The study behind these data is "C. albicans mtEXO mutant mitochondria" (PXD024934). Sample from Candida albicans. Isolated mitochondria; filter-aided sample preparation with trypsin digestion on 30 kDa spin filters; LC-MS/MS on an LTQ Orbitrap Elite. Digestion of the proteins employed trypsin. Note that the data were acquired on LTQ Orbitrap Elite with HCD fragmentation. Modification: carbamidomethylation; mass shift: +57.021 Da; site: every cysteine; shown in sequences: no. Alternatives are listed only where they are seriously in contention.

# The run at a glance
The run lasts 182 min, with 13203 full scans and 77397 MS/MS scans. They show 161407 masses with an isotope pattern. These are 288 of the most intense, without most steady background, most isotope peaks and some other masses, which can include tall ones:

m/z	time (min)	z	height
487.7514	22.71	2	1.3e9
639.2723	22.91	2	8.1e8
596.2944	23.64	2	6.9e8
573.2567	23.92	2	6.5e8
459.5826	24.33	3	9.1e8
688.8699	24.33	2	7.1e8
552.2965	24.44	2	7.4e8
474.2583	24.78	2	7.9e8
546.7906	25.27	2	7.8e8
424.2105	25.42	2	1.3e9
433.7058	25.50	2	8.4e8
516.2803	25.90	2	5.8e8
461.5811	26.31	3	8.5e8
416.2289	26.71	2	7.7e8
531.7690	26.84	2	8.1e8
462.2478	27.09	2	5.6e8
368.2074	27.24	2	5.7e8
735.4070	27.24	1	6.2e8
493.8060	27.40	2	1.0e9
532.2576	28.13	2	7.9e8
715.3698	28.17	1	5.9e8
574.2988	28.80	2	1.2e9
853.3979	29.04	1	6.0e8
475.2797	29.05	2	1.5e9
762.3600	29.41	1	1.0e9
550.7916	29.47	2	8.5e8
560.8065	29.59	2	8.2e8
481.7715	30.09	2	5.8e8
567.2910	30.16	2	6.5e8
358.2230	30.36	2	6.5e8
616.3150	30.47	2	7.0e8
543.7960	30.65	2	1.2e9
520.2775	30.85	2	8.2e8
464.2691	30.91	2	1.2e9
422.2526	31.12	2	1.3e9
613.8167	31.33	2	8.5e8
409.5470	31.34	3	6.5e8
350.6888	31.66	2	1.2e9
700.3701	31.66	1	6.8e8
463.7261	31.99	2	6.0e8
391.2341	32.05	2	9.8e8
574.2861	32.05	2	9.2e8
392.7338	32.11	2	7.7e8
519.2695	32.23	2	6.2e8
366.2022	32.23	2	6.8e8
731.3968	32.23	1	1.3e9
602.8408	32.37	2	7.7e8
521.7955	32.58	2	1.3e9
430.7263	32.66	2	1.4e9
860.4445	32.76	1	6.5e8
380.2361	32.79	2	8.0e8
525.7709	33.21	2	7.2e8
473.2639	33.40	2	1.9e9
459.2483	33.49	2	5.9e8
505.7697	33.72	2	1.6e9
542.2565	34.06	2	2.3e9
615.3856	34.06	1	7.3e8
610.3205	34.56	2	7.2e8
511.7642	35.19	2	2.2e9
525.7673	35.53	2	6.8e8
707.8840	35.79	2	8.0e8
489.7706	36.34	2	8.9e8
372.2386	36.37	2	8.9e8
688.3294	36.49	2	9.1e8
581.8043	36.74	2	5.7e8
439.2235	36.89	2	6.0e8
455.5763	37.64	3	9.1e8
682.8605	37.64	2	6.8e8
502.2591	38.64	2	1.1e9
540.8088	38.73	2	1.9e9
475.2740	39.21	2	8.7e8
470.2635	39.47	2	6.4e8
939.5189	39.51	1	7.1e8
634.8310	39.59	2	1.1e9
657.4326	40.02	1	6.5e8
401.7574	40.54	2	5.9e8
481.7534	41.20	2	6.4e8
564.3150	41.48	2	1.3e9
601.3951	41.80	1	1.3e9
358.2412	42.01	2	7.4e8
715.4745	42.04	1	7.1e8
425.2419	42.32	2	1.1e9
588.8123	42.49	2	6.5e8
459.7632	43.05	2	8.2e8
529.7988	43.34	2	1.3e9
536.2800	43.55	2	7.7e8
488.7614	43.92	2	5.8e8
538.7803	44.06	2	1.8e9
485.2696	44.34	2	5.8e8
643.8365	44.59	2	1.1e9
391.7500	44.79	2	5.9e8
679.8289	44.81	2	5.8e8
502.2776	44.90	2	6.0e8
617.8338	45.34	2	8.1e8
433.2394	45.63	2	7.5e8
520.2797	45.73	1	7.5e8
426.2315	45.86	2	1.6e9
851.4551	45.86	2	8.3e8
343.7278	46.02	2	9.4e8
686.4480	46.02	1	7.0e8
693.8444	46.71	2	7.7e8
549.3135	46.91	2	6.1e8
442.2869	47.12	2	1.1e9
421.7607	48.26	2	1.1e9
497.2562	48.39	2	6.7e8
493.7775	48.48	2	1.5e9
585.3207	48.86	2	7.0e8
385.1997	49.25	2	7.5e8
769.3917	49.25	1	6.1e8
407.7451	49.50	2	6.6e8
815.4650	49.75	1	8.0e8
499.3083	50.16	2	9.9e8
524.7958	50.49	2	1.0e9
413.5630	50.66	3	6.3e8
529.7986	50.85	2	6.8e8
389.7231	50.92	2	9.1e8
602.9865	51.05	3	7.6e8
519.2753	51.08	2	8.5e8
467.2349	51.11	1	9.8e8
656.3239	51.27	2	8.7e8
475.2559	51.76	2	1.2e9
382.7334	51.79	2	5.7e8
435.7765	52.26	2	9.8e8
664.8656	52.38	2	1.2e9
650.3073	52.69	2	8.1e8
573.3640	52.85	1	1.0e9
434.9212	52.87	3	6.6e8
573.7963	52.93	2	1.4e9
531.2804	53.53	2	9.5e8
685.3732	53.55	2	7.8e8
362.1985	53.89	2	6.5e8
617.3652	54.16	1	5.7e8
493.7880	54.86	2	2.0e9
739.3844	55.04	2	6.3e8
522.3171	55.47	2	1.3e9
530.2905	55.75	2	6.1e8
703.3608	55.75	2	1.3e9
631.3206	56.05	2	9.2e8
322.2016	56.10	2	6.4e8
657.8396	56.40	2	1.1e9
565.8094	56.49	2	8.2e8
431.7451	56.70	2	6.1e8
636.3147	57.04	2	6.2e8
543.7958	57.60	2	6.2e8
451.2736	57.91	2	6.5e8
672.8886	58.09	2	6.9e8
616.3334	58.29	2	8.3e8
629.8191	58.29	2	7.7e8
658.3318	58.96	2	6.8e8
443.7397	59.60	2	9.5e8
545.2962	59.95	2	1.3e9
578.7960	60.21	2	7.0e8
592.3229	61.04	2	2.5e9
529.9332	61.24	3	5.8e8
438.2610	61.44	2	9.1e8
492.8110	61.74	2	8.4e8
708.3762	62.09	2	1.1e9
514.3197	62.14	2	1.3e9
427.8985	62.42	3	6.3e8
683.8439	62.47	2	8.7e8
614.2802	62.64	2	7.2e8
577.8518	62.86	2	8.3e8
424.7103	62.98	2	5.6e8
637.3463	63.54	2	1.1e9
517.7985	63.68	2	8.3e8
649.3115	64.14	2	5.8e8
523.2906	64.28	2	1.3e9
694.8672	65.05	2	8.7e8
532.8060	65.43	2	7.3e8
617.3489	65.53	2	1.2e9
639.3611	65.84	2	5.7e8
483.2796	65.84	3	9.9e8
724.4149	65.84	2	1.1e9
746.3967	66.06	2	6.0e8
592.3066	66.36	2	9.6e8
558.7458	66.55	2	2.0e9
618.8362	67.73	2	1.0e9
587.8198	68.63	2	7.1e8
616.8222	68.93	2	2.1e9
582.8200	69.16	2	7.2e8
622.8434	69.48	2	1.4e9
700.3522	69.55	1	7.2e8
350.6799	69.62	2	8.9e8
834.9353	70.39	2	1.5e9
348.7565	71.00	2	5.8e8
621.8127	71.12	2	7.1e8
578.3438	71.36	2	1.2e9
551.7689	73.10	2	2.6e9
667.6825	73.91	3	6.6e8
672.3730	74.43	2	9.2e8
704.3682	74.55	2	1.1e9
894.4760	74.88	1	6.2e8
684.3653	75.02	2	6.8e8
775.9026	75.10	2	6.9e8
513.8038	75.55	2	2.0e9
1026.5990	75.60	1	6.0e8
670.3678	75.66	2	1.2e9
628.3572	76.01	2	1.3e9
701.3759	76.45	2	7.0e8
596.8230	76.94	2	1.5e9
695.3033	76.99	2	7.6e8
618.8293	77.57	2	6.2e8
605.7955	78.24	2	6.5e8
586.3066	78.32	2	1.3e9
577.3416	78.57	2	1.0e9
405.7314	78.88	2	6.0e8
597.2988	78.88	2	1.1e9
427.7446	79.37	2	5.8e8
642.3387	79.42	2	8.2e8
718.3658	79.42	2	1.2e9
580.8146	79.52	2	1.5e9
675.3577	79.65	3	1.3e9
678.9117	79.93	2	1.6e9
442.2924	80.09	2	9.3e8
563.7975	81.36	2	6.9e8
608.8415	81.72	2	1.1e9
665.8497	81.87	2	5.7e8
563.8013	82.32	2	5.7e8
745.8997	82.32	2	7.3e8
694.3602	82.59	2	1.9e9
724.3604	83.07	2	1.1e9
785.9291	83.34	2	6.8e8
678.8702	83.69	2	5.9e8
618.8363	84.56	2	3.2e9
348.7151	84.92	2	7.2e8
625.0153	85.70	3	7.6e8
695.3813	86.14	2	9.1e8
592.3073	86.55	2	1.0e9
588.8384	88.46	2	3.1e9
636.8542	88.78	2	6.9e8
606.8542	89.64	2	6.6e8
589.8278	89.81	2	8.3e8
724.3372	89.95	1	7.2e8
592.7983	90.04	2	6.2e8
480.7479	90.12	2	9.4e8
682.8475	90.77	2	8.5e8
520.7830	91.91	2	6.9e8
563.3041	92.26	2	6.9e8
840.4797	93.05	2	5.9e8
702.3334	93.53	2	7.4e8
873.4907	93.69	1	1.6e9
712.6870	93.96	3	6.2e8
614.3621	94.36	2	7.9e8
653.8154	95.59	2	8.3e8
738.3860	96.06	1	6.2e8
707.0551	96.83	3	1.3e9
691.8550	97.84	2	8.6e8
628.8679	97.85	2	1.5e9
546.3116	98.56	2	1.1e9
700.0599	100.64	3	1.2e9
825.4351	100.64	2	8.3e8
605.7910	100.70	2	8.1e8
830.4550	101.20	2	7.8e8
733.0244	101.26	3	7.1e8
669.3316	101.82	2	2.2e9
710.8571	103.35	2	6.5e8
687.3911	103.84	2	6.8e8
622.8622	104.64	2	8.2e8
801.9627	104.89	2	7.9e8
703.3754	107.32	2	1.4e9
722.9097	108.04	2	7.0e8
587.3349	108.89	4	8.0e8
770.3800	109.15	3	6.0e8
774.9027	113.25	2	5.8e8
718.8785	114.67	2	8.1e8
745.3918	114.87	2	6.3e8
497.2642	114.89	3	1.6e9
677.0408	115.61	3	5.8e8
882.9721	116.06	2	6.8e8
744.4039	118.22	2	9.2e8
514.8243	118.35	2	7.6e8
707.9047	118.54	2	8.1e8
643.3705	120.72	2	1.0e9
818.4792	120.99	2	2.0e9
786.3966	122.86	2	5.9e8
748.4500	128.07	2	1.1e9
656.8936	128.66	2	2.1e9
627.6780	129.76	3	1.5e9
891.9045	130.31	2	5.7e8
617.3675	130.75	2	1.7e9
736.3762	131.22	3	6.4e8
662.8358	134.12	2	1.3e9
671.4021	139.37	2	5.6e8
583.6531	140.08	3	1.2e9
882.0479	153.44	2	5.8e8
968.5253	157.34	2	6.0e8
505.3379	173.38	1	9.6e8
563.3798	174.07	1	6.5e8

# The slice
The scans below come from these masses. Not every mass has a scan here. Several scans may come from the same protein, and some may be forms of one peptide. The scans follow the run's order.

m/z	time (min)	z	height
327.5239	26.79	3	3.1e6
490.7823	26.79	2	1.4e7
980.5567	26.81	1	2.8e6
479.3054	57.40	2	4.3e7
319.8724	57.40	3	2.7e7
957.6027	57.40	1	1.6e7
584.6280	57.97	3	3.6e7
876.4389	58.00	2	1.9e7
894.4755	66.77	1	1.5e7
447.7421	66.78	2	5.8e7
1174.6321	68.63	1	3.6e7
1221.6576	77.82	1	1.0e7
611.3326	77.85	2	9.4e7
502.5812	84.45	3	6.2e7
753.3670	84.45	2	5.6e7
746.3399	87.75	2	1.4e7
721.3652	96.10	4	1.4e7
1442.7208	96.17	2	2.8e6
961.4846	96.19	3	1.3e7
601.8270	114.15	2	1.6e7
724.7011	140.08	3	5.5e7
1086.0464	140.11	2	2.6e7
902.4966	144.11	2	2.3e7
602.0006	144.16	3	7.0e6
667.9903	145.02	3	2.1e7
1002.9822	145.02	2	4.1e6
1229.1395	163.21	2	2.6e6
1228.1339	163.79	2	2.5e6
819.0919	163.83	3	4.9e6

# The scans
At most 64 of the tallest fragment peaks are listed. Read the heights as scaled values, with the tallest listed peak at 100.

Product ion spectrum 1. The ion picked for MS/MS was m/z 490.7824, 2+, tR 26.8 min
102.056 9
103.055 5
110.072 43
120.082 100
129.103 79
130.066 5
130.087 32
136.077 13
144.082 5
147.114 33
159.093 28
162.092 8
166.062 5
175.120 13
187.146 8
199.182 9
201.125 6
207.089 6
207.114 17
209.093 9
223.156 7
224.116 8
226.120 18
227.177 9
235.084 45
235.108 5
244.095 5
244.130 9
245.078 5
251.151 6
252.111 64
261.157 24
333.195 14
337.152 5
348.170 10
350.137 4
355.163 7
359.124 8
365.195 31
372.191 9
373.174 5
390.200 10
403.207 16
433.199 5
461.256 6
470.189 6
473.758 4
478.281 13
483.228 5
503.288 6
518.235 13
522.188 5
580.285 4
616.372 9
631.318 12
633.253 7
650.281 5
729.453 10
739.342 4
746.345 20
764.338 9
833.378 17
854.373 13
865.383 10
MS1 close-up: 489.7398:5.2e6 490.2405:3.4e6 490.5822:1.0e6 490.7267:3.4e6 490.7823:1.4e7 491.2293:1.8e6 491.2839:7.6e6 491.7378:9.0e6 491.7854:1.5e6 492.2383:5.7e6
Assignment: NHILIENK
Match confidence: firm, 99%
Source protein: Mitochondrial transcription factor 1 (CAALFM_C202120WA, Q5ALP7)
Interpreted peaks:
102.056,E immonium
110.072,H immonium
129.103,y_1-H2O
130.087,y_1-NH3
147.114,y_1
224.116,a_2
235.084,b_2-NH3
244.130,y_2-NH3
252.111,b_2
261.157,y_2
348.170,b_3-NH3
365.195,b_3
372.191,y_3-H2O
373.174,y_3-NH3
390.200,y_3
461.256,b_4-NH3
478.281,b_4
503.288,y_4
616.372,y_5
729.453,y_6

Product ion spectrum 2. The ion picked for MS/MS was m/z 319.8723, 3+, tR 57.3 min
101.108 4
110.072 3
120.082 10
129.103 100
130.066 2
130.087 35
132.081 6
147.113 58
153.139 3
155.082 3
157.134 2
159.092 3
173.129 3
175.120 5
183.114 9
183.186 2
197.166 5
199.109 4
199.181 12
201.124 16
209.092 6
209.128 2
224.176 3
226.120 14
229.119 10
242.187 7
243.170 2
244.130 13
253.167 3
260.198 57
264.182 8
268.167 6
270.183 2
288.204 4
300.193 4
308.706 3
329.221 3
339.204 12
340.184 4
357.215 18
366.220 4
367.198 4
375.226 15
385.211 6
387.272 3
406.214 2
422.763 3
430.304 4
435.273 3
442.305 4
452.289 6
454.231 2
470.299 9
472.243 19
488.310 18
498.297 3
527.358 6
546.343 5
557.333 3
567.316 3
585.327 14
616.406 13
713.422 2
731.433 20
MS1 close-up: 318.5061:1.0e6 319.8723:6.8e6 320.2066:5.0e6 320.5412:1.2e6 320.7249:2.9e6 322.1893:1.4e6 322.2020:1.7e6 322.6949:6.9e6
Assignment: ILDKLDLK
Match confidence: firm, 99%
Source protein: Mitochondrial transcription factor 1 (CAALFM_C202120WA, Q5ALP7)
Interpreted peaks:
101.108,K immonium
129.103,y_1-H2O
130.087,y_1-NH3
147.113,y_1
199.181,a_2
201.124,LD-CO internal
229.119,LD internal
242.187,y_2-H2O
243.170,y_2-NH3
244.130,DK internal
260.198,y_2
300.193,y_5-NH3 2+
308.706,y_5 2+
357.215,y_3-H2O
366.220,y_6 2+
375.226,y_3
422.763,y_7 2+
442.305,a_4
452.289,b_4-H2O
470.299,b_4
472.243,DKLD internal
488.310,y_4
616.406,y_5
713.422,y_6-H2O
731.433,y_6

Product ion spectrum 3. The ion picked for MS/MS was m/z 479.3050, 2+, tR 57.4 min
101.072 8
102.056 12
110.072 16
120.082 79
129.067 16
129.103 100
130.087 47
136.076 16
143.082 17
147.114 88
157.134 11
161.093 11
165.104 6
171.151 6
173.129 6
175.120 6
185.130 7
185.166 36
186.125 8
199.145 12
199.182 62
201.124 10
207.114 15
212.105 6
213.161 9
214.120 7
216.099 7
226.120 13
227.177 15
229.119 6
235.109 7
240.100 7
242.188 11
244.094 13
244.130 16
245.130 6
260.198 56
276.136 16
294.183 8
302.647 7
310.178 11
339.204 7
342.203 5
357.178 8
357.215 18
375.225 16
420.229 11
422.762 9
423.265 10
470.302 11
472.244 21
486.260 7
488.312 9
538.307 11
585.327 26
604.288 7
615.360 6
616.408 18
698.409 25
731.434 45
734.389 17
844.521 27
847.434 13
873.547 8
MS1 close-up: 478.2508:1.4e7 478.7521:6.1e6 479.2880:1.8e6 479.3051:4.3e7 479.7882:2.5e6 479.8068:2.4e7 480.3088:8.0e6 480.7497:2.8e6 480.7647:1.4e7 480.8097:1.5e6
The same neutral mass as scan 2, at another charge and at about the same time. The peaks in common include that scan's b_4, y_1, y_2, y_3, y_4, y_5, y_6 and y_7 2+.
Assignment: ILDKLDLK
Match confidence: firm, 99%
Source protein: Mitochondrial transcription factor 1 (CAALFM_C202120WA, Q5ALP7)
Interpreted peaks:
129.103,y_1-H2O
130.087,y_1-NH3
147.114,y_1
199.182,a_2
227.177,b_2
242.188,y_2-H2O
260.198,y_2
342.203,b_3
357.215,y_3-H2O
375.225,y_3
422.762,y_7 2+
470.302,b_4
472.244,DKLD internal
488.312,y_4
616.408,y_5
698.409,b_6
731.434,y_6
844.521,y_7

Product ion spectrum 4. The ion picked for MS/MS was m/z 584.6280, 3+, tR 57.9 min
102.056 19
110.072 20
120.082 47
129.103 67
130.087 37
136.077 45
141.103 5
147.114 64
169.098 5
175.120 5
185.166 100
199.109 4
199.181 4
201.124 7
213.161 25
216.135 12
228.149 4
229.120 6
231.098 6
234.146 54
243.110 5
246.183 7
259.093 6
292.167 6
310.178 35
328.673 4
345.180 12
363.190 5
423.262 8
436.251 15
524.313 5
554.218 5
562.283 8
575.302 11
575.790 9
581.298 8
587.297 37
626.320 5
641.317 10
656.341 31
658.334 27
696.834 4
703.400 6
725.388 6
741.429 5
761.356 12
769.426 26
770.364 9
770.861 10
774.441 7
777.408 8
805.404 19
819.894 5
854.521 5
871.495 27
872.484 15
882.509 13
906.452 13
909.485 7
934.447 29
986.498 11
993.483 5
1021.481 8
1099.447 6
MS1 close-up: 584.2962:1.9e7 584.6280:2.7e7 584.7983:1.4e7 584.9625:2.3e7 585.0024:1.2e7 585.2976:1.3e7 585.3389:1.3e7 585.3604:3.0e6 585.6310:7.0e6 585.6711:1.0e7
Assignment: LVEETGHNSNFTLYK
Match confidence: firm, 99%
Source protein: Mitochondrial transcription factor 1 (CAALFM_C202120WA, Q5ALP7)
Interpreted peaks:
102.056,E immonium
110.072,H immonium
120.082,F immonium
129.103,y_1-H2O
130.087,y_1-NH3
136.077,Y immonium
147.114,y_1
185.166,a_2
201.124,VE-CO internal
213.161,b_2
229.120,VE internal
231.098,ET internal
259.093,EE internal
292.167,y_2-H2O
310.178,y_2
423.262,y_3
524.313,y_4
562.283,y_9 2+
641.317,y_11 2+
696.834,y_12-H2O 2+
761.356,y_13-H2O 2+
770.364,y_13 2+
770.861,y_13 2+ 13C
819.894,y_14 2+
986.498,y_8
Further peaks fit a co-eluting peptide: RAPFDAFESK (2+), giving y_2 234.146, y_3 363.190, y_5 581.298, b_5 587.297, b_6 658.334, b_7 805.404, b_8 934.447, b_9 1021.481

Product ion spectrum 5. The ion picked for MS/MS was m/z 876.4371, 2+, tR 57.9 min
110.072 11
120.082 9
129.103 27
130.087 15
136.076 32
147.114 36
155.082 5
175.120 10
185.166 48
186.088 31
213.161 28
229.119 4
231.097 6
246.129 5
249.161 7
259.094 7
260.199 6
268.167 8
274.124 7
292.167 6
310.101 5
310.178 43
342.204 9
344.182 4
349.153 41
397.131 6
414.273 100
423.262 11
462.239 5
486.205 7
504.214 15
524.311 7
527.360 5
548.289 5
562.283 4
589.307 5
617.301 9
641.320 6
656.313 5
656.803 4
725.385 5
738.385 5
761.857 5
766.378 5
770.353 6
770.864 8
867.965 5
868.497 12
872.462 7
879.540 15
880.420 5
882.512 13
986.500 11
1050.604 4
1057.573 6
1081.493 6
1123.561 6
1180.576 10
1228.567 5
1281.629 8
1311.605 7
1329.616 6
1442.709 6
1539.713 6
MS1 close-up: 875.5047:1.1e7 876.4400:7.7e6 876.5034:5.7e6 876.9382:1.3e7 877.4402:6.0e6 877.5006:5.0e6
The same neutral mass as scan 4, at another charge and at about the same time. Shared peaks include that scan's b_2, y_1, y_2, y_3, y_4, y_8, y_9 2+ and y_11 2+.
Assignment: LVEETGHNSNFTLYK
Match confidence: firm, 99%
Source protein: Mitochondrial transcription factor 1 (CAALFM_C202120WA, Q5ALP7)
Interpreted peaks:
110.072,H immonium
120.082,F immonium
129.103,y_1-H2O
130.087,y_1-NH3
136.076,Y immonium
147.114,y_1
185.166,a_2
213.161,b_2
229.119,VE internal
231.097,ET internal
259.094,EE internal
292.167,y_2-H2O
310.178,y_2
342.204,b_3
349.153,SNF internal
423.262,y_3
524.311,y_4
562.283,y_9 2+
641.320,y_11 2+
656.803,b_12-NH3 2+
738.385,a_7
766.378,b_7
872.462,y_7
880.420,b_8
986.500,y_8
1081.493,b_10
1123.561,y_9
1180.576,y_10
1228.567,b_11
1281.629,y_11
1311.605,b_12-H2O
1329.616,b_12
1442.709,b_13
1539.713,y_13

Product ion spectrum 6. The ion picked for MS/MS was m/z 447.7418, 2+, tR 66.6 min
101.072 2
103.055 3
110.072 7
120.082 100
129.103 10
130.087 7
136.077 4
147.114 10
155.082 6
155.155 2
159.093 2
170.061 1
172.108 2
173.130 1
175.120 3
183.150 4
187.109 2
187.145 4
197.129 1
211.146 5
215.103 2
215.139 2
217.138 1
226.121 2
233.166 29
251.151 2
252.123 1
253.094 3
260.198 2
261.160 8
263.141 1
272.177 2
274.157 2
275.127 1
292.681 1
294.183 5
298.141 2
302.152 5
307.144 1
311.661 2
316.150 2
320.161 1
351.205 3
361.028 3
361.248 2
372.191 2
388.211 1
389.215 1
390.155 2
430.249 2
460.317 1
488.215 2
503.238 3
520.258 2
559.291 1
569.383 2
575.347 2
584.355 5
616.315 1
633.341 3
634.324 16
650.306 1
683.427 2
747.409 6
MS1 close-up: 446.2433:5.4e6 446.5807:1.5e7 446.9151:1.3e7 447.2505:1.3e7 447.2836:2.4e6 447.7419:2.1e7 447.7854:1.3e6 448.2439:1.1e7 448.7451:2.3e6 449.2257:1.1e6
Assignment: FLGEPGFK
Match confidence: firm, 99%
Source protein: Mitochondrial transcription factor 1 (CAALFM_C202120WA, Q5ALP7)
Interpreted peaks:
120.082,F immonium
129.103,y_1-H2O
130.087,y_1-NH3
147.114,y_1
155.082,PG internal
233.166,a_2
261.160,b_2
294.183,y_2
302.152,PGF internal
351.205,y_3
430.249,y_4-H2O
559.291,y_5-H2O
616.315,y_6-H2O
634.324,y_6
747.409,y_7

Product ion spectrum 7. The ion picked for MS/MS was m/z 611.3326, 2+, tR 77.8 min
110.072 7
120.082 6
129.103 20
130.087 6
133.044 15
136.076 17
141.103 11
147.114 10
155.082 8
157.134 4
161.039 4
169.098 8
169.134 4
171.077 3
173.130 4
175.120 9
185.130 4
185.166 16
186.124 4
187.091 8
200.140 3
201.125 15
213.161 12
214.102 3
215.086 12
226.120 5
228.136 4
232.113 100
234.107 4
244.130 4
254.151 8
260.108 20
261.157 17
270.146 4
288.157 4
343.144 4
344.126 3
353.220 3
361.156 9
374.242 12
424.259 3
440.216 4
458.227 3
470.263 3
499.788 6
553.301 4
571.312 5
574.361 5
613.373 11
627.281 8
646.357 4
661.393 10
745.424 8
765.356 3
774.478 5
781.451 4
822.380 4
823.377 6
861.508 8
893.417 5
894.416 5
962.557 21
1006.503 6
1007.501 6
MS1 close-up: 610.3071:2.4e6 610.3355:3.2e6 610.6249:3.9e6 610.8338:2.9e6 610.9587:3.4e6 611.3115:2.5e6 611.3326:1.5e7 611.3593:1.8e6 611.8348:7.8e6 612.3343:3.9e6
Assignment: CVTSLSSIINK
Match confidence: firm, 99%
Source protein: Mitochondrial transcription factor 1 (CAALFM_C202120WA, Q5ALP7)
Interpreted peaks:
129.103,y_1-H2O
130.087,y_1-NH3
133.044,a_1
147.114,y_1
173.130,VT-CO internal
200.140,IN-CO internal
201.125,VT internal
228.136,IN internal
232.113,a_2
244.130,y_2-NH3
260.108,b_2
261.157,y_2
270.146,VTS-H2O internal
288.157,VTS internal
343.144,b_3-H2O
361.156,b_3
374.242,y_3
574.361,y_5
661.393,y_6
774.478,y_7
861.508,y_8
962.557,y_9

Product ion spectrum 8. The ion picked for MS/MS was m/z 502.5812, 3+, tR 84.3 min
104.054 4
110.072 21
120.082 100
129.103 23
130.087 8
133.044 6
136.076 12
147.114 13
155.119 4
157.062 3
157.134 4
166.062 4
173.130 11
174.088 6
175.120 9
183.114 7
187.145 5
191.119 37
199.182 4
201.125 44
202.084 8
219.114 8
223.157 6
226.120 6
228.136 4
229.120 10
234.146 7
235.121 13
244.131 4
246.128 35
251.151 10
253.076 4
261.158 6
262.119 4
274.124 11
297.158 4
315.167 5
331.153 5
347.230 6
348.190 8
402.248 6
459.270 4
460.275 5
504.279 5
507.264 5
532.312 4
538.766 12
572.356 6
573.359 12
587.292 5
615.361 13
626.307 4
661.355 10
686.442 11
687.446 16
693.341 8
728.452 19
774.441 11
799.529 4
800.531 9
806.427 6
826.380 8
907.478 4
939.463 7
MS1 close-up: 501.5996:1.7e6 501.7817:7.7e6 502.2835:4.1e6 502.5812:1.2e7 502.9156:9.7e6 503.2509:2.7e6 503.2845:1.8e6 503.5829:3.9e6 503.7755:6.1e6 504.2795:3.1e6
Assignment: AFNPHLAEMFSNK
Match confidence: firm, 99%
Source protein: Mitochondrial transcription factor 1 (CAALFM_C202120WA, Q5ALP7)
Interpreted peaks:
104.054,M immonium
110.072,H immonium
120.082,F immonium
129.103,y_1-H2O
130.087,y_1-NH3
147.114,y_1
191.119,a_2
219.114,b_2
244.131,y_2-NH3
261.158,y_2
348.190,y_3
538.766,y_9 2+
587.292,y_10 2+
626.307,y_5
826.380,y_7
939.463,y_8

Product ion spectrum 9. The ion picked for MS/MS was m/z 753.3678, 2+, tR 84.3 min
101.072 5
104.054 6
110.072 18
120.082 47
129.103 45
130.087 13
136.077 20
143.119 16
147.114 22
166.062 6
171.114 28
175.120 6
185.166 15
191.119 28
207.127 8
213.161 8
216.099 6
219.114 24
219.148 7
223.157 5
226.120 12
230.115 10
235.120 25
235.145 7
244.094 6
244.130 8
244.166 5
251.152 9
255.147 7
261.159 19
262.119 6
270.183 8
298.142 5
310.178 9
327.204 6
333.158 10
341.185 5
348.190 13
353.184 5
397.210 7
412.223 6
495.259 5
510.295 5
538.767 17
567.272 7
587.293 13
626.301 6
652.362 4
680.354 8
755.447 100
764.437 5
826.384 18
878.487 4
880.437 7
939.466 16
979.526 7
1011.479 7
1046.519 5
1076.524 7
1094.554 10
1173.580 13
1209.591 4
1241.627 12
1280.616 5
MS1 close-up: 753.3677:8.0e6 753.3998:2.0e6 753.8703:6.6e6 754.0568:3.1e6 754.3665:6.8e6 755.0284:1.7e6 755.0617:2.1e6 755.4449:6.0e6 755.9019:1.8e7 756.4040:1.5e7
Same neutral mass as scan 8, in a different charge state and at about the same time. Recurring here: that scan's y_1, y_2, y_3, y_5, y_7, y_8, y_9 2+ and y_10 2+.
Assignment: AFNPHLAEMFSNK
Match confidence: firm, 99%
Source protein: Mitochondrial transcription factor 1 (CAALFM_C202120WA, Q5ALP7)
Interpreted peaks:
104.054,M immonium
110.072,H immonium
120.082,F immonium
129.103,y_1-H2O
130.087,y_1-NH3
147.114,y_1
191.119,a_2
207.127,PH-CO internal
219.114,b_2
223.157,HL-CO internal
235.120,PH internal
244.130,y_2-NH3
251.152,HL internal
261.159,y_2
262.119,FN internal
333.158,b_3
348.190,y_3
495.259,y_4
538.767,y_9 2+
567.272,b_5
587.293,y_10 2+
626.301,y_5
652.362,a_6
680.354,b_6
826.384,y_7
880.437,b_8
939.466,y_8
1011.479,b_9
1076.524,y_9
1173.580,y_10

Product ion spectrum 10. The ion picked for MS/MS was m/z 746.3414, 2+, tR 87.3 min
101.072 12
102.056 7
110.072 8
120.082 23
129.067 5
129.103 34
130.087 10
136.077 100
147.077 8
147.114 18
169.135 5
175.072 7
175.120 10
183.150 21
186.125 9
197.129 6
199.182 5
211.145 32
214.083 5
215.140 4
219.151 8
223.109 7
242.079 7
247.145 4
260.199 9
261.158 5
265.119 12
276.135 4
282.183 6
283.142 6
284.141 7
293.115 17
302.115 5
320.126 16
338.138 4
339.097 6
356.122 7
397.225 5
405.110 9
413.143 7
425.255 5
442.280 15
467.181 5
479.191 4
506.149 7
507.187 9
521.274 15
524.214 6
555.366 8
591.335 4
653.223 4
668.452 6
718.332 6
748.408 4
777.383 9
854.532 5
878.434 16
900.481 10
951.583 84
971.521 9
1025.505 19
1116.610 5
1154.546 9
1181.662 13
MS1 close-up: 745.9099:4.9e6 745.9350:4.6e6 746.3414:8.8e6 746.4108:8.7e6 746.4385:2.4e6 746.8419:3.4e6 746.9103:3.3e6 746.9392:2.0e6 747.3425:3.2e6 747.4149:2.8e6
Assignment: SSYEFTCEDIIK
Match confidence: firm, 99%
Source protein: Mitochondrial transcription factor 1 (CAALFM_C202120WA, Q5ALP7)
Interpreted peaks:
102.056,E immonium
120.082,F immonium
129.103,y_1-H2O
130.087,y_1-NH3
136.077,Y immonium
147.077,a_2
147.114,y_1
175.072,b_2
260.199,y_2
320.126,b_3-H2O
338.138,b_3
405.110,CED internal
467.181,b_4
777.383,y_6
878.434,y_7
1025.505,y_8
1154.546,y_9

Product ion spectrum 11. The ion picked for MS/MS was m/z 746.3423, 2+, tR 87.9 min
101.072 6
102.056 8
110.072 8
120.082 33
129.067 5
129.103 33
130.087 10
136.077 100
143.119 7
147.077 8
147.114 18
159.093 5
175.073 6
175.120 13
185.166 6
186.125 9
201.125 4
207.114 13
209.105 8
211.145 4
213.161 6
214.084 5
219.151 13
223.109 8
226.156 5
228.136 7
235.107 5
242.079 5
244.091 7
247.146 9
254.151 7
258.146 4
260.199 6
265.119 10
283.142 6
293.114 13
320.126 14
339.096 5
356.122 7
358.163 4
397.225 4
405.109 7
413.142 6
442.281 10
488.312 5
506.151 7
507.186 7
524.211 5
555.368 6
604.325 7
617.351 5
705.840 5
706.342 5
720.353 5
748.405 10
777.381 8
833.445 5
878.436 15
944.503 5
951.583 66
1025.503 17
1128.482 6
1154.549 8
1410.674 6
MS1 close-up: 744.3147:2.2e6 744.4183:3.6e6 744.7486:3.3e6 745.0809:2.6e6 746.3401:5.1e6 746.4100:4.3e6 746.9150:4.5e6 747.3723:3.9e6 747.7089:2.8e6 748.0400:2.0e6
Same precursor as scan 10. Recurring here: that scan's b_2, y_1, y_2, y_6, y_7, y_8 and y_9.
Assignment: SSYEFTCEDIIK
Match confidence: firm, 99%
Source protein: Mitochondrial transcription factor 1 (CAALFM_C202120WA, Q5ALP7)
Interpreted peaks:
102.056,E immonium
120.082,F immonium
129.103,y_1-H2O
130.087,y_1-NH3
136.077,Y immonium
147.077,a_2
147.114,y_1
175.073,b_2
260.199,y_2
320.126,b_3-H2O
358.163,EDI internal
405.109,CED internal
488.312,y_4
617.351,y_5
777.381,y_6
878.436,y_7
1025.503,y_8
1154.549,y_9

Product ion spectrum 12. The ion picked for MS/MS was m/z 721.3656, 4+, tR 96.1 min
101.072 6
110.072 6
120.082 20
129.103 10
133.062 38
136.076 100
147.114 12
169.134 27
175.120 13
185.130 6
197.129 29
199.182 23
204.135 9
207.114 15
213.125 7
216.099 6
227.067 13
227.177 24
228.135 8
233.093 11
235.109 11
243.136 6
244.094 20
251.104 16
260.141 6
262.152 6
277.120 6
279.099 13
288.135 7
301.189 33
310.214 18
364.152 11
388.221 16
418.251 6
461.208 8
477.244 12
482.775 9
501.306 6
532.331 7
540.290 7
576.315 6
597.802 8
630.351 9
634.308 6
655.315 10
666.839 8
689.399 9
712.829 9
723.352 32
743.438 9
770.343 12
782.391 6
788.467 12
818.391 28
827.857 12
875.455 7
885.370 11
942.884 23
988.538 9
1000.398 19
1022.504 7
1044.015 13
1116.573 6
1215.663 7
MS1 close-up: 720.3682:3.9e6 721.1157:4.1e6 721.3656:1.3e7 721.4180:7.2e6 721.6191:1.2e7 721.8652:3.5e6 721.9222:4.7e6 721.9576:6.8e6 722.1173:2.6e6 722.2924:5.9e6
Assignment: DQPVLLEPSSAHRDEDYSVIEISPGK picked at isotope +1
Match confidence: good, 90%
Source protein: Mitochondrial transcription factor 1 (CAALFM_C202120WA, Q5ALP7)
Interpreted peaks:
101.072,Q immonium
110.072,H immonium
129.103,y_1-H2O
136.076,Y immonium
147.114,y_1
204.135,y_2
216.099,a_2
227.067,b_2-NH3
244.094,b_2
301.189,y_3
310.214,PVL internal
388.221,y_4
501.306,y_5
630.351,y_6
743.438,y_7
875.455,b_8-NH3
1044.015,y_19 2+

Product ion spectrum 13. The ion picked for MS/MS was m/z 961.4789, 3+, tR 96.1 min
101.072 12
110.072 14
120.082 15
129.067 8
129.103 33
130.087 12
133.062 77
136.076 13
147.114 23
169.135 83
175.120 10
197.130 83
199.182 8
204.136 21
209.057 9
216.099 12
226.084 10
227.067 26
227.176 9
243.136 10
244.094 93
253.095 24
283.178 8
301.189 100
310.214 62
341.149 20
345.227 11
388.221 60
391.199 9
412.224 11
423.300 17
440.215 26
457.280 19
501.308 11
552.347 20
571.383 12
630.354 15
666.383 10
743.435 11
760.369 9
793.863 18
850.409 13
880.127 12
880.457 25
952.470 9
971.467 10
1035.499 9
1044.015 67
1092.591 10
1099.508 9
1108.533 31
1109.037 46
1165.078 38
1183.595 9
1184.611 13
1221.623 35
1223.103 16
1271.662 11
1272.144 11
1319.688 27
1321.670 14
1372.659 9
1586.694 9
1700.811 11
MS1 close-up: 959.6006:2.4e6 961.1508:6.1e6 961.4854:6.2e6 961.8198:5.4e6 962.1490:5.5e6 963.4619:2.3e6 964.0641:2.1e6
Assignment: DQPVLLEPSSAHRDEDYSVIEISPGK picked at isotope +1
Match confidence: firm, 99%
Source protein: Mitochondrial transcription factor 1 (CAALFM_C202120WA, Q5ALP7)
Interpreted peaks:
101.072,Q immonium
110.072,H immonium
129.103,y_1-H2O
130.087,y_1-NH3
136.076,Y immonium
147.114,y_1
169.135,PV-CO internal
197.130,PV internal
199.182,LL-CO internal
204.136,y_2
216.099,a_2
226.084,b_2-H2O
227.067,b_2-NH3
227.176,LL internal
243.136,LE internal
244.094,b_2
283.178,y_3-H2O
301.189,y_3
310.214,PVL internal
341.149,b_3
388.221,y_4
412.224,a_4
423.300,PVLL internal
440.215,b_4
501.308,y_5
552.347,PVLLE internal
630.354,y_6
666.383,b_6
743.435,y_7
880.127,y_24 3+
880.457,y_24 3+ 13C
1035.499,y_19-NH3 2+
1044.015,y_19 2+
1092.591,y_10
1108.533,y_20 2+
1109.037,y_20 2+ 13C
1165.078,y_21 2+
1221.623,y_22 2+
1319.688,y_24 2+

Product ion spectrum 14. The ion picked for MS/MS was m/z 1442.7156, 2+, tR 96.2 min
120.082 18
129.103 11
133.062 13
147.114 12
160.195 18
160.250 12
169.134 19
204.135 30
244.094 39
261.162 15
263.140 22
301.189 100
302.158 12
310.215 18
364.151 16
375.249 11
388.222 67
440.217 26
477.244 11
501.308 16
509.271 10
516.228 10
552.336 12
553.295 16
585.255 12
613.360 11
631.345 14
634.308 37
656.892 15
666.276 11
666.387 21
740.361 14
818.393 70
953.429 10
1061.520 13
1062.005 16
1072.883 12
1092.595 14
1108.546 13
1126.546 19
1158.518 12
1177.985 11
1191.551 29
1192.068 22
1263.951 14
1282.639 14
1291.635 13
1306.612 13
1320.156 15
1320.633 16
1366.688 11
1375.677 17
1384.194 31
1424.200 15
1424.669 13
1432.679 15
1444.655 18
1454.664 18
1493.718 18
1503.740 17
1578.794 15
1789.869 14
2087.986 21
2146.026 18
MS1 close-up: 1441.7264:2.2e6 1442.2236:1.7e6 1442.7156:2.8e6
Assignment: DQPVLLEPSSAHRDEDYSVIEISPGK picked at isotope +3
Match confidence: good, 90%
Source protein: Mitochondrial transcription factor 1 (CAALFM_C202120WA, Q5ALP7)
Interpreted peaks:
129.103,y_1-H2O
147.114,y_1
204.135,y_2
244.094,b_2
301.189,y_3
310.215,PVL internal
388.222,y_4
440.217,b_4
501.308,y_5
553.295,b_5
666.387,b_6
1092.595,y_10
1108.546,y_20 2+
1126.546,b_20 2+
1789.869,b_16

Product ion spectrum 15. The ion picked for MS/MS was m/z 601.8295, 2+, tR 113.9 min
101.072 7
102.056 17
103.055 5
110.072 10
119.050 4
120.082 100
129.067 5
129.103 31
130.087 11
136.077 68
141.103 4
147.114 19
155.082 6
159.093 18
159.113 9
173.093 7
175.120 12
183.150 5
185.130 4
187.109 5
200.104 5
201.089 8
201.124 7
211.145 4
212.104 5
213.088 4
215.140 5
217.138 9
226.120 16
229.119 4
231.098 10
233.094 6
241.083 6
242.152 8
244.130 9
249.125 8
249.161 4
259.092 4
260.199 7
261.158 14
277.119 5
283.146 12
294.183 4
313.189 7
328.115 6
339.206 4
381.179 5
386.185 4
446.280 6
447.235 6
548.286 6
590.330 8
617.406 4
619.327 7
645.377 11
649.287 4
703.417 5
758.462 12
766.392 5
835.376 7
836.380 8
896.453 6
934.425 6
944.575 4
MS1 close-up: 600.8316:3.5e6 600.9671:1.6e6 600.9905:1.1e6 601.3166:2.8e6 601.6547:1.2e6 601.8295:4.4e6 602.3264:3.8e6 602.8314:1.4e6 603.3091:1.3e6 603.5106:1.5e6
Assignment: EESVLAQWIK
Match confidence: firm, 99%
Source protein: Mitochondrial transcription factor 1 (CAALFM_C202120WA, Q5ALP7)
Interpreted peaks:
101.072,Q immonium
102.056,a_1
129.103,y_1-H2O
130.087,y_1-NH3
147.114,y_1
159.093,W immonium
231.098,a_2
241.083,b_2-H2O
259.092,b_2
260.199,y_2
313.189,LAQ internal
328.115,b_3-H2O
386.185,AQW internal
446.280,y_3
645.377,y_5
758.462,y_6
Further peaks fit a co-eluting peptide: FEDKEIGDVFATWNK (3+), giving y_2 261.158, b_2 277.119, y_3 447.235, y_4 548.286, y_5 619.327, b_5 649.287, y_6 766.392, b_8 934.425

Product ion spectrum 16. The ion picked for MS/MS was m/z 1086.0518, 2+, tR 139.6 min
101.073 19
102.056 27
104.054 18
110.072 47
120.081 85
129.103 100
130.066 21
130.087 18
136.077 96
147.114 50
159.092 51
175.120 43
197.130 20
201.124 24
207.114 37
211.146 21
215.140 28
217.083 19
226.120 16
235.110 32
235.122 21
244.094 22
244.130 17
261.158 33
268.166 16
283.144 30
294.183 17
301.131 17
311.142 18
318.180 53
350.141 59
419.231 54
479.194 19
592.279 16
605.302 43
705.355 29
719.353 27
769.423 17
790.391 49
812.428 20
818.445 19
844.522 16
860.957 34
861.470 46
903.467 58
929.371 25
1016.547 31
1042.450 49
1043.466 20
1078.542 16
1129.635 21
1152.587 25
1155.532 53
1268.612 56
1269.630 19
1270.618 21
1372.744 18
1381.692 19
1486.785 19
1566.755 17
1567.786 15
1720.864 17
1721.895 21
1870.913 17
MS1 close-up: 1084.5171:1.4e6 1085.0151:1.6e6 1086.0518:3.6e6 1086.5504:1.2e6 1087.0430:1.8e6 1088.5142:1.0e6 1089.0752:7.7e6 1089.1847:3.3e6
Assignment: SFDTPHDELLILANWTGNK
Match confidence: firm, 99%
Source protein: Mitochondrial transcription factor 1 (CAALFM_C202120WA, Q5ALP7)
Interpreted peaks:
102.056,E immonium
110.072,H immonium
120.081,F immonium
129.103,y_1-H2O
130.087,y_1-NH3
147.114,y_1
159.092,W immonium
207.114,a_2
217.083,DT internal
235.110,b_2
244.130,y_2-NH3
261.158,y_2
301.131,NW internal
318.180,y_3
350.141,b_3
419.231,y_4
605.302,y_5
705.355,PHDELL internal
719.353,y_6
790.391,y_7
812.428,y_14 2+
860.957,y_15 2+
903.467,y_8
929.371,b_8
1016.547,y_9
1042.450,b_9
1129.635,y_10
1155.532,b_10
1268.612,b_11
1381.692,b_12
1486.785,y_13
1566.755,b_14

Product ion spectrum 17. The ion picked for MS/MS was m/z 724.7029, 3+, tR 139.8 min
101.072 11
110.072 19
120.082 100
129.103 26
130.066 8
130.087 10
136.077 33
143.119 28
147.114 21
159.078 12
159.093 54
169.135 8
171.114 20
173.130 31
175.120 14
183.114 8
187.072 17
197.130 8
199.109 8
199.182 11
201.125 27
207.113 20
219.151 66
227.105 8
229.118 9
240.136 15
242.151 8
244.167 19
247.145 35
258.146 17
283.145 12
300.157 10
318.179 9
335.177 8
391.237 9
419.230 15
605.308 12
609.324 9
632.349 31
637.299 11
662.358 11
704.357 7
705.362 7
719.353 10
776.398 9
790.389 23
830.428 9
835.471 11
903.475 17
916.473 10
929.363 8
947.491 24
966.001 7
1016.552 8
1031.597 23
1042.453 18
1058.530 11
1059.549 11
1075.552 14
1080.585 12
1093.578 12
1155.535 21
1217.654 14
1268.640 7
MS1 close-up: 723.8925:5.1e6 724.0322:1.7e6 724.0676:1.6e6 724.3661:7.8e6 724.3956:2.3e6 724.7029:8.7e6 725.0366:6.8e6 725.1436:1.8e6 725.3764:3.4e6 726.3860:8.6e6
Assignment: SFDTPHDELLILANWTGNK picked at isotope +1
Match confidence: firm, 99%
Source protein: Mitochondrial transcription factor 1 (CAALFM_C202120WA, Q5ALP7)
Interpreted peaks:
110.072,H immonium
120.082,F immonium
129.103,y_1-H2O
130.087,y_1-NH3
147.114,y_1
159.093,W immonium
207.113,a_2
318.179,y_3
419.230,y_4
605.308,y_5
705.362,PHDELL internal
719.353,y_6
790.389,y_7
903.475,y_8
929.363,b_8
1016.552,y_9
1042.453,b_9
1155.535,b_10

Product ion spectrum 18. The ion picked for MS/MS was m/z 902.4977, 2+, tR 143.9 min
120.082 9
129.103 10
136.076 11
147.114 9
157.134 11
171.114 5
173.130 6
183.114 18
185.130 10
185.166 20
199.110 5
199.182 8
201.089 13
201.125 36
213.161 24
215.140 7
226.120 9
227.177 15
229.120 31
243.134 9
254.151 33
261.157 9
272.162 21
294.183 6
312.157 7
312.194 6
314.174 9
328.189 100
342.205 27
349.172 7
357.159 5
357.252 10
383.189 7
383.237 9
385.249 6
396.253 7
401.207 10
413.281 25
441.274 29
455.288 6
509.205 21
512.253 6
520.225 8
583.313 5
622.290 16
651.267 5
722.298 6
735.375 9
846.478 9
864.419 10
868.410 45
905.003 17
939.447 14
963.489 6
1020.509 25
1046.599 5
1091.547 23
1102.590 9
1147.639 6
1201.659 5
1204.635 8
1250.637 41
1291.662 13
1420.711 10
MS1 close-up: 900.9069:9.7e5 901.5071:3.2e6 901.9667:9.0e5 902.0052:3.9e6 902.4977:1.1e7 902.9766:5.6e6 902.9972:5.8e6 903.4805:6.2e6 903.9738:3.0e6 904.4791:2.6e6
Assignment: LVDILPTLAPGAMYMAK
Match confidence: firm, 99%
Source protein: Mitochondrial transcription factor 1 (CAALFM_C202120WA, Q5ALP7)
Interpreted peaks:
129.103,y_1-H2O
136.076,Y immonium
147.114,y_1
185.166,a_2
201.125,y_2-NH3
213.161,b_2
226.120,APG internal
294.183,LPT-H2O internal
312.194,LPT internal
328.189,b_3
342.205,DIL internal
357.159,PGAM internal
413.281,a_4
441.274,b_4
512.253,y_4
520.225,PGAMY internal
651.267,PGAMYM internal
868.410,y_8
939.447,y_9
1250.637,y_12

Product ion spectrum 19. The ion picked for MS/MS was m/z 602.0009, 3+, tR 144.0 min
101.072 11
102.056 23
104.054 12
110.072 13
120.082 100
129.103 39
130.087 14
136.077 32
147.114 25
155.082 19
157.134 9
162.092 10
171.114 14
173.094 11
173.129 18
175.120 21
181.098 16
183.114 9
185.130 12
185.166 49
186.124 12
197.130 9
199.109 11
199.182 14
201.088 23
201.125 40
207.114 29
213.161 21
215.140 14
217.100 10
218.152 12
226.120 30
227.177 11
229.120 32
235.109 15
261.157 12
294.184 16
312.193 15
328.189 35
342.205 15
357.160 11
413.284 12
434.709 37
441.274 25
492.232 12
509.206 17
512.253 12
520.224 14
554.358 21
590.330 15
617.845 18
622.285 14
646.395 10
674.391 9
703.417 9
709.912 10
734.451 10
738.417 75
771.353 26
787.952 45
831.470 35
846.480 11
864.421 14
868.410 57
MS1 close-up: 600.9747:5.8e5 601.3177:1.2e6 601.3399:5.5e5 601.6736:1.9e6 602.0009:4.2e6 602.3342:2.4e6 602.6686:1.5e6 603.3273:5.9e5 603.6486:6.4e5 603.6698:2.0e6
The same neutral mass as scan 18, in a different charge state and at about the same time. Shared peaks include scan 18's b_2, b_3, b_4, y_1, y_4 and y_8.
Assignment: LVDILPTLAPGAMYMAK
Match confidence: firm, 99%
Source protein: Mitochondrial transcription factor 1 (CAALFM_C202120WA, Q5ALP7)
Interpreted peaks:
104.054,M immonium
129.103,y_1-H2O
130.087,y_1-NH3
136.077,Y immonium
147.114,y_1
185.166,a_2
201.125,y_2-NH3
213.161,b_2
218.152,y_2
226.120,APG internal
294.184,LPT-H2O internal
312.193,LPT internal
328.189,b_3
342.205,DIL internal
357.160,PGAM internal
434.709,y_8 2+
441.274,b_4
512.253,y_4
520.224,PGAMY internal
554.358,b_5
734.451,b_7-H2O
771.353,y_7
868.410,y_8

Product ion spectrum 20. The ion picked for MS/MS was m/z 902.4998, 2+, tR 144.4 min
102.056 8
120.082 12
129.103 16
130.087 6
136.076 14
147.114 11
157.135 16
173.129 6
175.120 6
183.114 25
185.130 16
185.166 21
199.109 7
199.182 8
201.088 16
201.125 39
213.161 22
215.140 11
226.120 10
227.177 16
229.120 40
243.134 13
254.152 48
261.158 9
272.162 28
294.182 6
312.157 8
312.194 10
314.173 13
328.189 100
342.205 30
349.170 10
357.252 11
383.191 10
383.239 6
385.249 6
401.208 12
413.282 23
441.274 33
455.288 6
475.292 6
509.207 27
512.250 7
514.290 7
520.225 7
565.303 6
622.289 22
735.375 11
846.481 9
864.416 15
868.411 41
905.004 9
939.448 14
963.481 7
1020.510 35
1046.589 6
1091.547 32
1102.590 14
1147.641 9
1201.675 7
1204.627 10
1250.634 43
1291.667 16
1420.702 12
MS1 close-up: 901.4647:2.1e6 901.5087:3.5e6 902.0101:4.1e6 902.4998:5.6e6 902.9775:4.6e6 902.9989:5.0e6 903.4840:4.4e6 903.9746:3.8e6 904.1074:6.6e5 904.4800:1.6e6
The same neutral mass as scan 19, in a different charge state and at about the same time. The peaks in common include that scan's b_2, b_3, b_4, y_1 and y_8.
Assignment: LVDILPTLAPGAMYMAK
Match confidence: firm, 99%
Source protein: Mitochondrial transcription factor 1 (CAALFM_C202120WA, Q5ALP7)
Interpreted peaks:
129.103,y_1-H2O
130.087,y_1-NH3
136.076,Y immonium
147.114,y_1
185.166,a_2
201.125,y_2-NH3
213.161,b_2
226.120,APG internal
294.182,LPT-H2O internal
312.194,LPT internal
328.189,b_3
342.205,DIL internal
441.274,b_4
520.225,PGAMY internal
868.411,y_8
939.448,y_9
1250.634,y_12

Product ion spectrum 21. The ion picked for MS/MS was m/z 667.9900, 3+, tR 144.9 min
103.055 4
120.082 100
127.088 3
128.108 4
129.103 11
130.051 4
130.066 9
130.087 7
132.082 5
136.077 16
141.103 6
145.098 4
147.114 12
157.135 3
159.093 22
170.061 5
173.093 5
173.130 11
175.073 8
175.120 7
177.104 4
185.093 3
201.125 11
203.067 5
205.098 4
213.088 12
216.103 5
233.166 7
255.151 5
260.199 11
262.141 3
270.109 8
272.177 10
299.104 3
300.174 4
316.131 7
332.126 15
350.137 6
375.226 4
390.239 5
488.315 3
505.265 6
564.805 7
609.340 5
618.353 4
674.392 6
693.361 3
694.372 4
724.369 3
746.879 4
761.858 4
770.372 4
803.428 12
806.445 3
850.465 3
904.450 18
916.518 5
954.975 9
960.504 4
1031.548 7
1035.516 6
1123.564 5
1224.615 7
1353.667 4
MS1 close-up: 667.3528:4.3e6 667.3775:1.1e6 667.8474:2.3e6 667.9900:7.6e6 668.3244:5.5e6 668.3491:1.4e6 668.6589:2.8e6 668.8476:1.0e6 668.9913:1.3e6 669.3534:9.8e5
Assignment: DSFIWETYNDLIDKDK
Match confidence: firm, 99%
Source protein: Mitochondrial transcription factor 1 (CAALFM_C202120WA, Q5ALP7)
Interpreted peaks:
120.082,F immonium
129.103,y_1-H2O
130.087,y_1-NH3
136.077,Y immonium
147.114,y_1
159.093,W immonium
175.073,a_2
203.067,b_2
262.141,y_2
272.177,IW-CO internal
300.174,IW internal
316.131,WE internal
332.126,b_3-H2O
350.137,b_3
390.239,y_3
505.265,y_4
618.353,y_5
761.858,y_12-NH3 2+
770.372,y_12 2+
960.504,y_8
1123.564,y_9
1224.615,y_10
1353.667,y_11

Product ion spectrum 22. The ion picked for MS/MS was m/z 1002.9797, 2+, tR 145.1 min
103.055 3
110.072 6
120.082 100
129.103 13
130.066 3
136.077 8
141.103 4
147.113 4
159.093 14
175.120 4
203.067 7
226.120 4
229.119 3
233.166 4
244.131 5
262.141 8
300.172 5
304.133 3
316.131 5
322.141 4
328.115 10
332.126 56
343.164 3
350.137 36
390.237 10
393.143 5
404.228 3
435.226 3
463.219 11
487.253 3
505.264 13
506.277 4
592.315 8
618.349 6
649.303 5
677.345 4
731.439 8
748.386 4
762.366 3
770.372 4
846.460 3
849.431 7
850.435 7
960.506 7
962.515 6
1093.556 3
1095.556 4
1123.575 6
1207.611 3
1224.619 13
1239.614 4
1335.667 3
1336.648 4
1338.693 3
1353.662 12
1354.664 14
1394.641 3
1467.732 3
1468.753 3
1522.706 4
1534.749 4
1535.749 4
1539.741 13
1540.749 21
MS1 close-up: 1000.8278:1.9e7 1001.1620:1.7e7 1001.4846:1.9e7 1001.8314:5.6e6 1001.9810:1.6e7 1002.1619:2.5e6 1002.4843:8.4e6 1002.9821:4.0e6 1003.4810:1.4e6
Assignment: DSFIWETYNDLIDKDK picked at isotope +3
Match confidence: firm, 99%
Source protein: Mitochondrial transcription factor 1 (CAALFM_C202120WA, Q5ALP7)
Interpreted peaks:
120.082,F immonium
129.103,y_1-H2O
136.077,Y immonium
147.113,y_1
159.093,W immonium
203.067,b_2
229.119,DL internal
244.131,y_2-H2O
262.141,y_2
300.172,IW internal
316.131,WE internal
322.141,a_3
332.126,b_3-H2O
343.164,NDL internal
350.137,b_3
390.237,y_3
393.143,YND internal
435.226,a_4
463.219,b_4
487.253,y_4-H2O
505.264,y_4
618.349,y_5
649.303,b_5
731.439,y_6
770.372,y_12 2+
846.460,y_7
960.506,y_8
1123.575,y_9
1224.619,y_10
1353.662,y_11
1354.664,y_11 13C
1522.706,y_12-NH3
1539.741,y_12
1540.749,y_12 13C

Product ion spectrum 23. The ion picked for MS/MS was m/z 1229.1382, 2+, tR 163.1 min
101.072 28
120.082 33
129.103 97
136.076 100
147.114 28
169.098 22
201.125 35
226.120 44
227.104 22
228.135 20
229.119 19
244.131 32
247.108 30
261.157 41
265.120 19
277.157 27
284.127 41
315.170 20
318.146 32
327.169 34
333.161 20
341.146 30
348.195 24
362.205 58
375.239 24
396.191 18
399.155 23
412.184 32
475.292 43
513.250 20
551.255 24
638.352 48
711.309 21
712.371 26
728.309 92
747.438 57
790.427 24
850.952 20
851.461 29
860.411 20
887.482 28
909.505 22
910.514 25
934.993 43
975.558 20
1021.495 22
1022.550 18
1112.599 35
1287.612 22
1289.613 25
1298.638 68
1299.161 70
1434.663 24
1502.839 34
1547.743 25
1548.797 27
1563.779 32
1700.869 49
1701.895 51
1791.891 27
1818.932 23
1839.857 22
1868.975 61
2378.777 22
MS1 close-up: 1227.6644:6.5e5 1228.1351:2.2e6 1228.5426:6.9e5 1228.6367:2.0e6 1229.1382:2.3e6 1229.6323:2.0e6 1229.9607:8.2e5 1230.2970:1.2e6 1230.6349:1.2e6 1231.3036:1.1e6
Assignment: YTASQIEN[Deamidated]IEHFLSAIYLTNK picked at isotope +1
Match confidence: good, 85%
Source protein: Mitochondrial transcription factor 1 (CAALFM_C202120WA, Q5ALP7)
Interpreted peaks:
101.072,Q immonium
120.082,F immonium
129.103,y_1-H2O
136.076,Y immonium
147.114,y_1
244.131,y_2-NH3
247.108,b_2-H2O
261.157,y_2
265.120,b_2
318.146,b_3-H2O
348.195,FLS internal
362.205,y_3
475.292,y_4
551.255,b_5
638.352,y_5
909.505,y_8
910.514,y_8 13C
1021.495,b_9
1434.663,b_12
1547.743,b_13

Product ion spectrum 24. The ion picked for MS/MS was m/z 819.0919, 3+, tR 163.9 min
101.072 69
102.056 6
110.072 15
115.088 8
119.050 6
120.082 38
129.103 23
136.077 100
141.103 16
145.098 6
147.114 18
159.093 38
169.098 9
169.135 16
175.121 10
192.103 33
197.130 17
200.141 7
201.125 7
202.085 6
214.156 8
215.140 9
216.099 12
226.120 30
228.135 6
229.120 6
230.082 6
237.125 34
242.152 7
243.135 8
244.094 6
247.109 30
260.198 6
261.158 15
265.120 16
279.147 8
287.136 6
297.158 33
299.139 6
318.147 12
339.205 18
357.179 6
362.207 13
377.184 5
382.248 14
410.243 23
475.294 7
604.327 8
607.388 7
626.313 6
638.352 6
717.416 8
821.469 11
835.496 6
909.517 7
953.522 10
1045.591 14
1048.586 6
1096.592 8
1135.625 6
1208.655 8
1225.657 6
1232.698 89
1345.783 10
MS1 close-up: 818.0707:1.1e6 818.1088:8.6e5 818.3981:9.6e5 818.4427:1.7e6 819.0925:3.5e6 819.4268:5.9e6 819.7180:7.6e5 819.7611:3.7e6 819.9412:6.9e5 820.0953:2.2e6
Assignment: YTASQIENIEHFLSAIYLTNK
Match confidence: good, 90%
Source protein: Mitochondrial transcription factor 1 (CAALFM_C202120WA, Q5ALP7)
Interpreted peaks:
101.072,Q immonium
102.056,E immonium
110.072,H immonium
120.082,F immonium
129.103,y_1-H2O
136.077,Y immonium
147.114,y_1
237.125,a_2
247.109,b_2-H2O
261.158,y_2
265.120,b_2
287.136,ASQ internal
318.147,b_3-H2O
357.179,IEN internal
362.207,y_3
475.294,y_4
638.352,y_5
909.517,y_8

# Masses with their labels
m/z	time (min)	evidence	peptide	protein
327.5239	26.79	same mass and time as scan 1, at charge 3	NHILIENK	Mitochondrial transcription factor 1 (Q5ALP7)
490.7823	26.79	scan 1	NHILIENK	Mitochondrial transcription factor 1 (Q5ALP7)
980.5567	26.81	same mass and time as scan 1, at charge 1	NHILIENK	Mitochondrial transcription factor 1 (Q5ALP7)
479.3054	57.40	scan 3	ILDKLDLK	Mitochondrial transcription factor 1 (Q5ALP7)
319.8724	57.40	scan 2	ILDKLDLK	Mitochondrial transcription factor 1 (Q5ALP7)
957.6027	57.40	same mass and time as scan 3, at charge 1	ILDKLDLK	Mitochondrial transcription factor 1 (Q5ALP7)
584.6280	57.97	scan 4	LVEETGHNSNFTLYK	Mitochondrial transcription factor 1 (Q5ALP7)
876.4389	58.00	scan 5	LVEETGHNSNFTLYK	Mitochondrial transcription factor 1 (Q5ALP7)
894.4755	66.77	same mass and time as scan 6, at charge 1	FLGEPGFK	Mitochondrial transcription factor 1 (Q5ALP7)
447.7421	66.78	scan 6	FLGEPGFK	Mitochondrial transcription factor 1 (Q5ALP7)
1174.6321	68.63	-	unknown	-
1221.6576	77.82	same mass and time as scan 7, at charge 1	CVTSLSSIINK	Mitochondrial transcription factor 1 (Q5ALP7)
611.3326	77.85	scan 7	CVTSLSSIINK	Mitochondrial transcription factor 1 (Q5ALP7)
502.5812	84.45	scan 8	AFNPHLAEMFSNK	Mitochondrial transcription factor 1 (Q5ALP7)
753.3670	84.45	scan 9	AFNPHLAEMFSNK	Mitochondrial transcription factor 1 (Q5ALP7)
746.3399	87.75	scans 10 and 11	SSYEFTCEDIIK	Mitochondrial transcription factor 1 (Q5ALP7)
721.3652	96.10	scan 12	DQPVLLEPSSAHRDEDYSVIEISPGK picked at isotope +1	Mitochondrial transcription factor 1 (Q5ALP7)
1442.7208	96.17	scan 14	DQPVLLEPSSAHRDEDYSVIEISPGK picked at isotope +3	Mitochondrial transcription factor 1 (Q5ALP7)
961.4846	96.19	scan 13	DQPVLLEPSSAHRDEDYSVIEISPGK picked at isotope +1	Mitochondrial transcription factor 1 (Q5ALP7)
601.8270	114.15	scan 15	EESVLAQWIK	Mitochondrial transcription factor 1 (Q5ALP7)
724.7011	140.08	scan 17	SFDTPHDELLILANWTGNK picked at isotope +1	Mitochondrial transcription factor 1 (Q5ALP7)
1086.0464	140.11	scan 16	SFDTPHDELLILANWTGNK	Mitochondrial transcription factor 1 (Q5ALP7)
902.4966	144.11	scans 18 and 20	LVDILPTLAPGAMYMAK	Mitochondrial transcription factor 1 (Q5ALP7)
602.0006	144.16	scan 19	LVDILPTLAPGAMYMAK	Mitochondrial transcription factor 1 (Q5ALP7)
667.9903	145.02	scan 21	DSFIWETYNDLIDKDK	Mitochondrial transcription factor 1 (Q5ALP7)
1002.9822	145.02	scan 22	DSFIWETYNDLIDKDK picked at isotope +3	Mitochondrial transcription factor 1 (Q5ALP7)
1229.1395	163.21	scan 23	YTASQIEN[Deamidated]IEHFLSAIYLTNK picked at isotope +1	Mitochondrial transcription factor 1 (Q5ALP7)
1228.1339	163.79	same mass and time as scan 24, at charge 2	YTASQIENIEHFLSAIYLTNK	Mitochondrial transcription factor 1 (Q5ALP7)
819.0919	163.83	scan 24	YTASQIENIEHFLSAIYLTNK	Mitochondrial transcription factor 1 (Q5ALP7)

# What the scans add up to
- Scans 1, 2, 3, 4, 5, 6, 7, 8, 9, 10, 11, 12, 13, 14, 15, 16, 17, 18, 19, 20, 21, 22, 23 and 24: 13 peptides of Mitochondrial transcription factor 1 (CAALFM_C202120WA, Q5ALP7). These scans cover residues 9-21, 40-47, 79-86, 89-114, 116-131, 139-167, 195-202, 241-287, 289-305 and 315-326 of its 351 residues.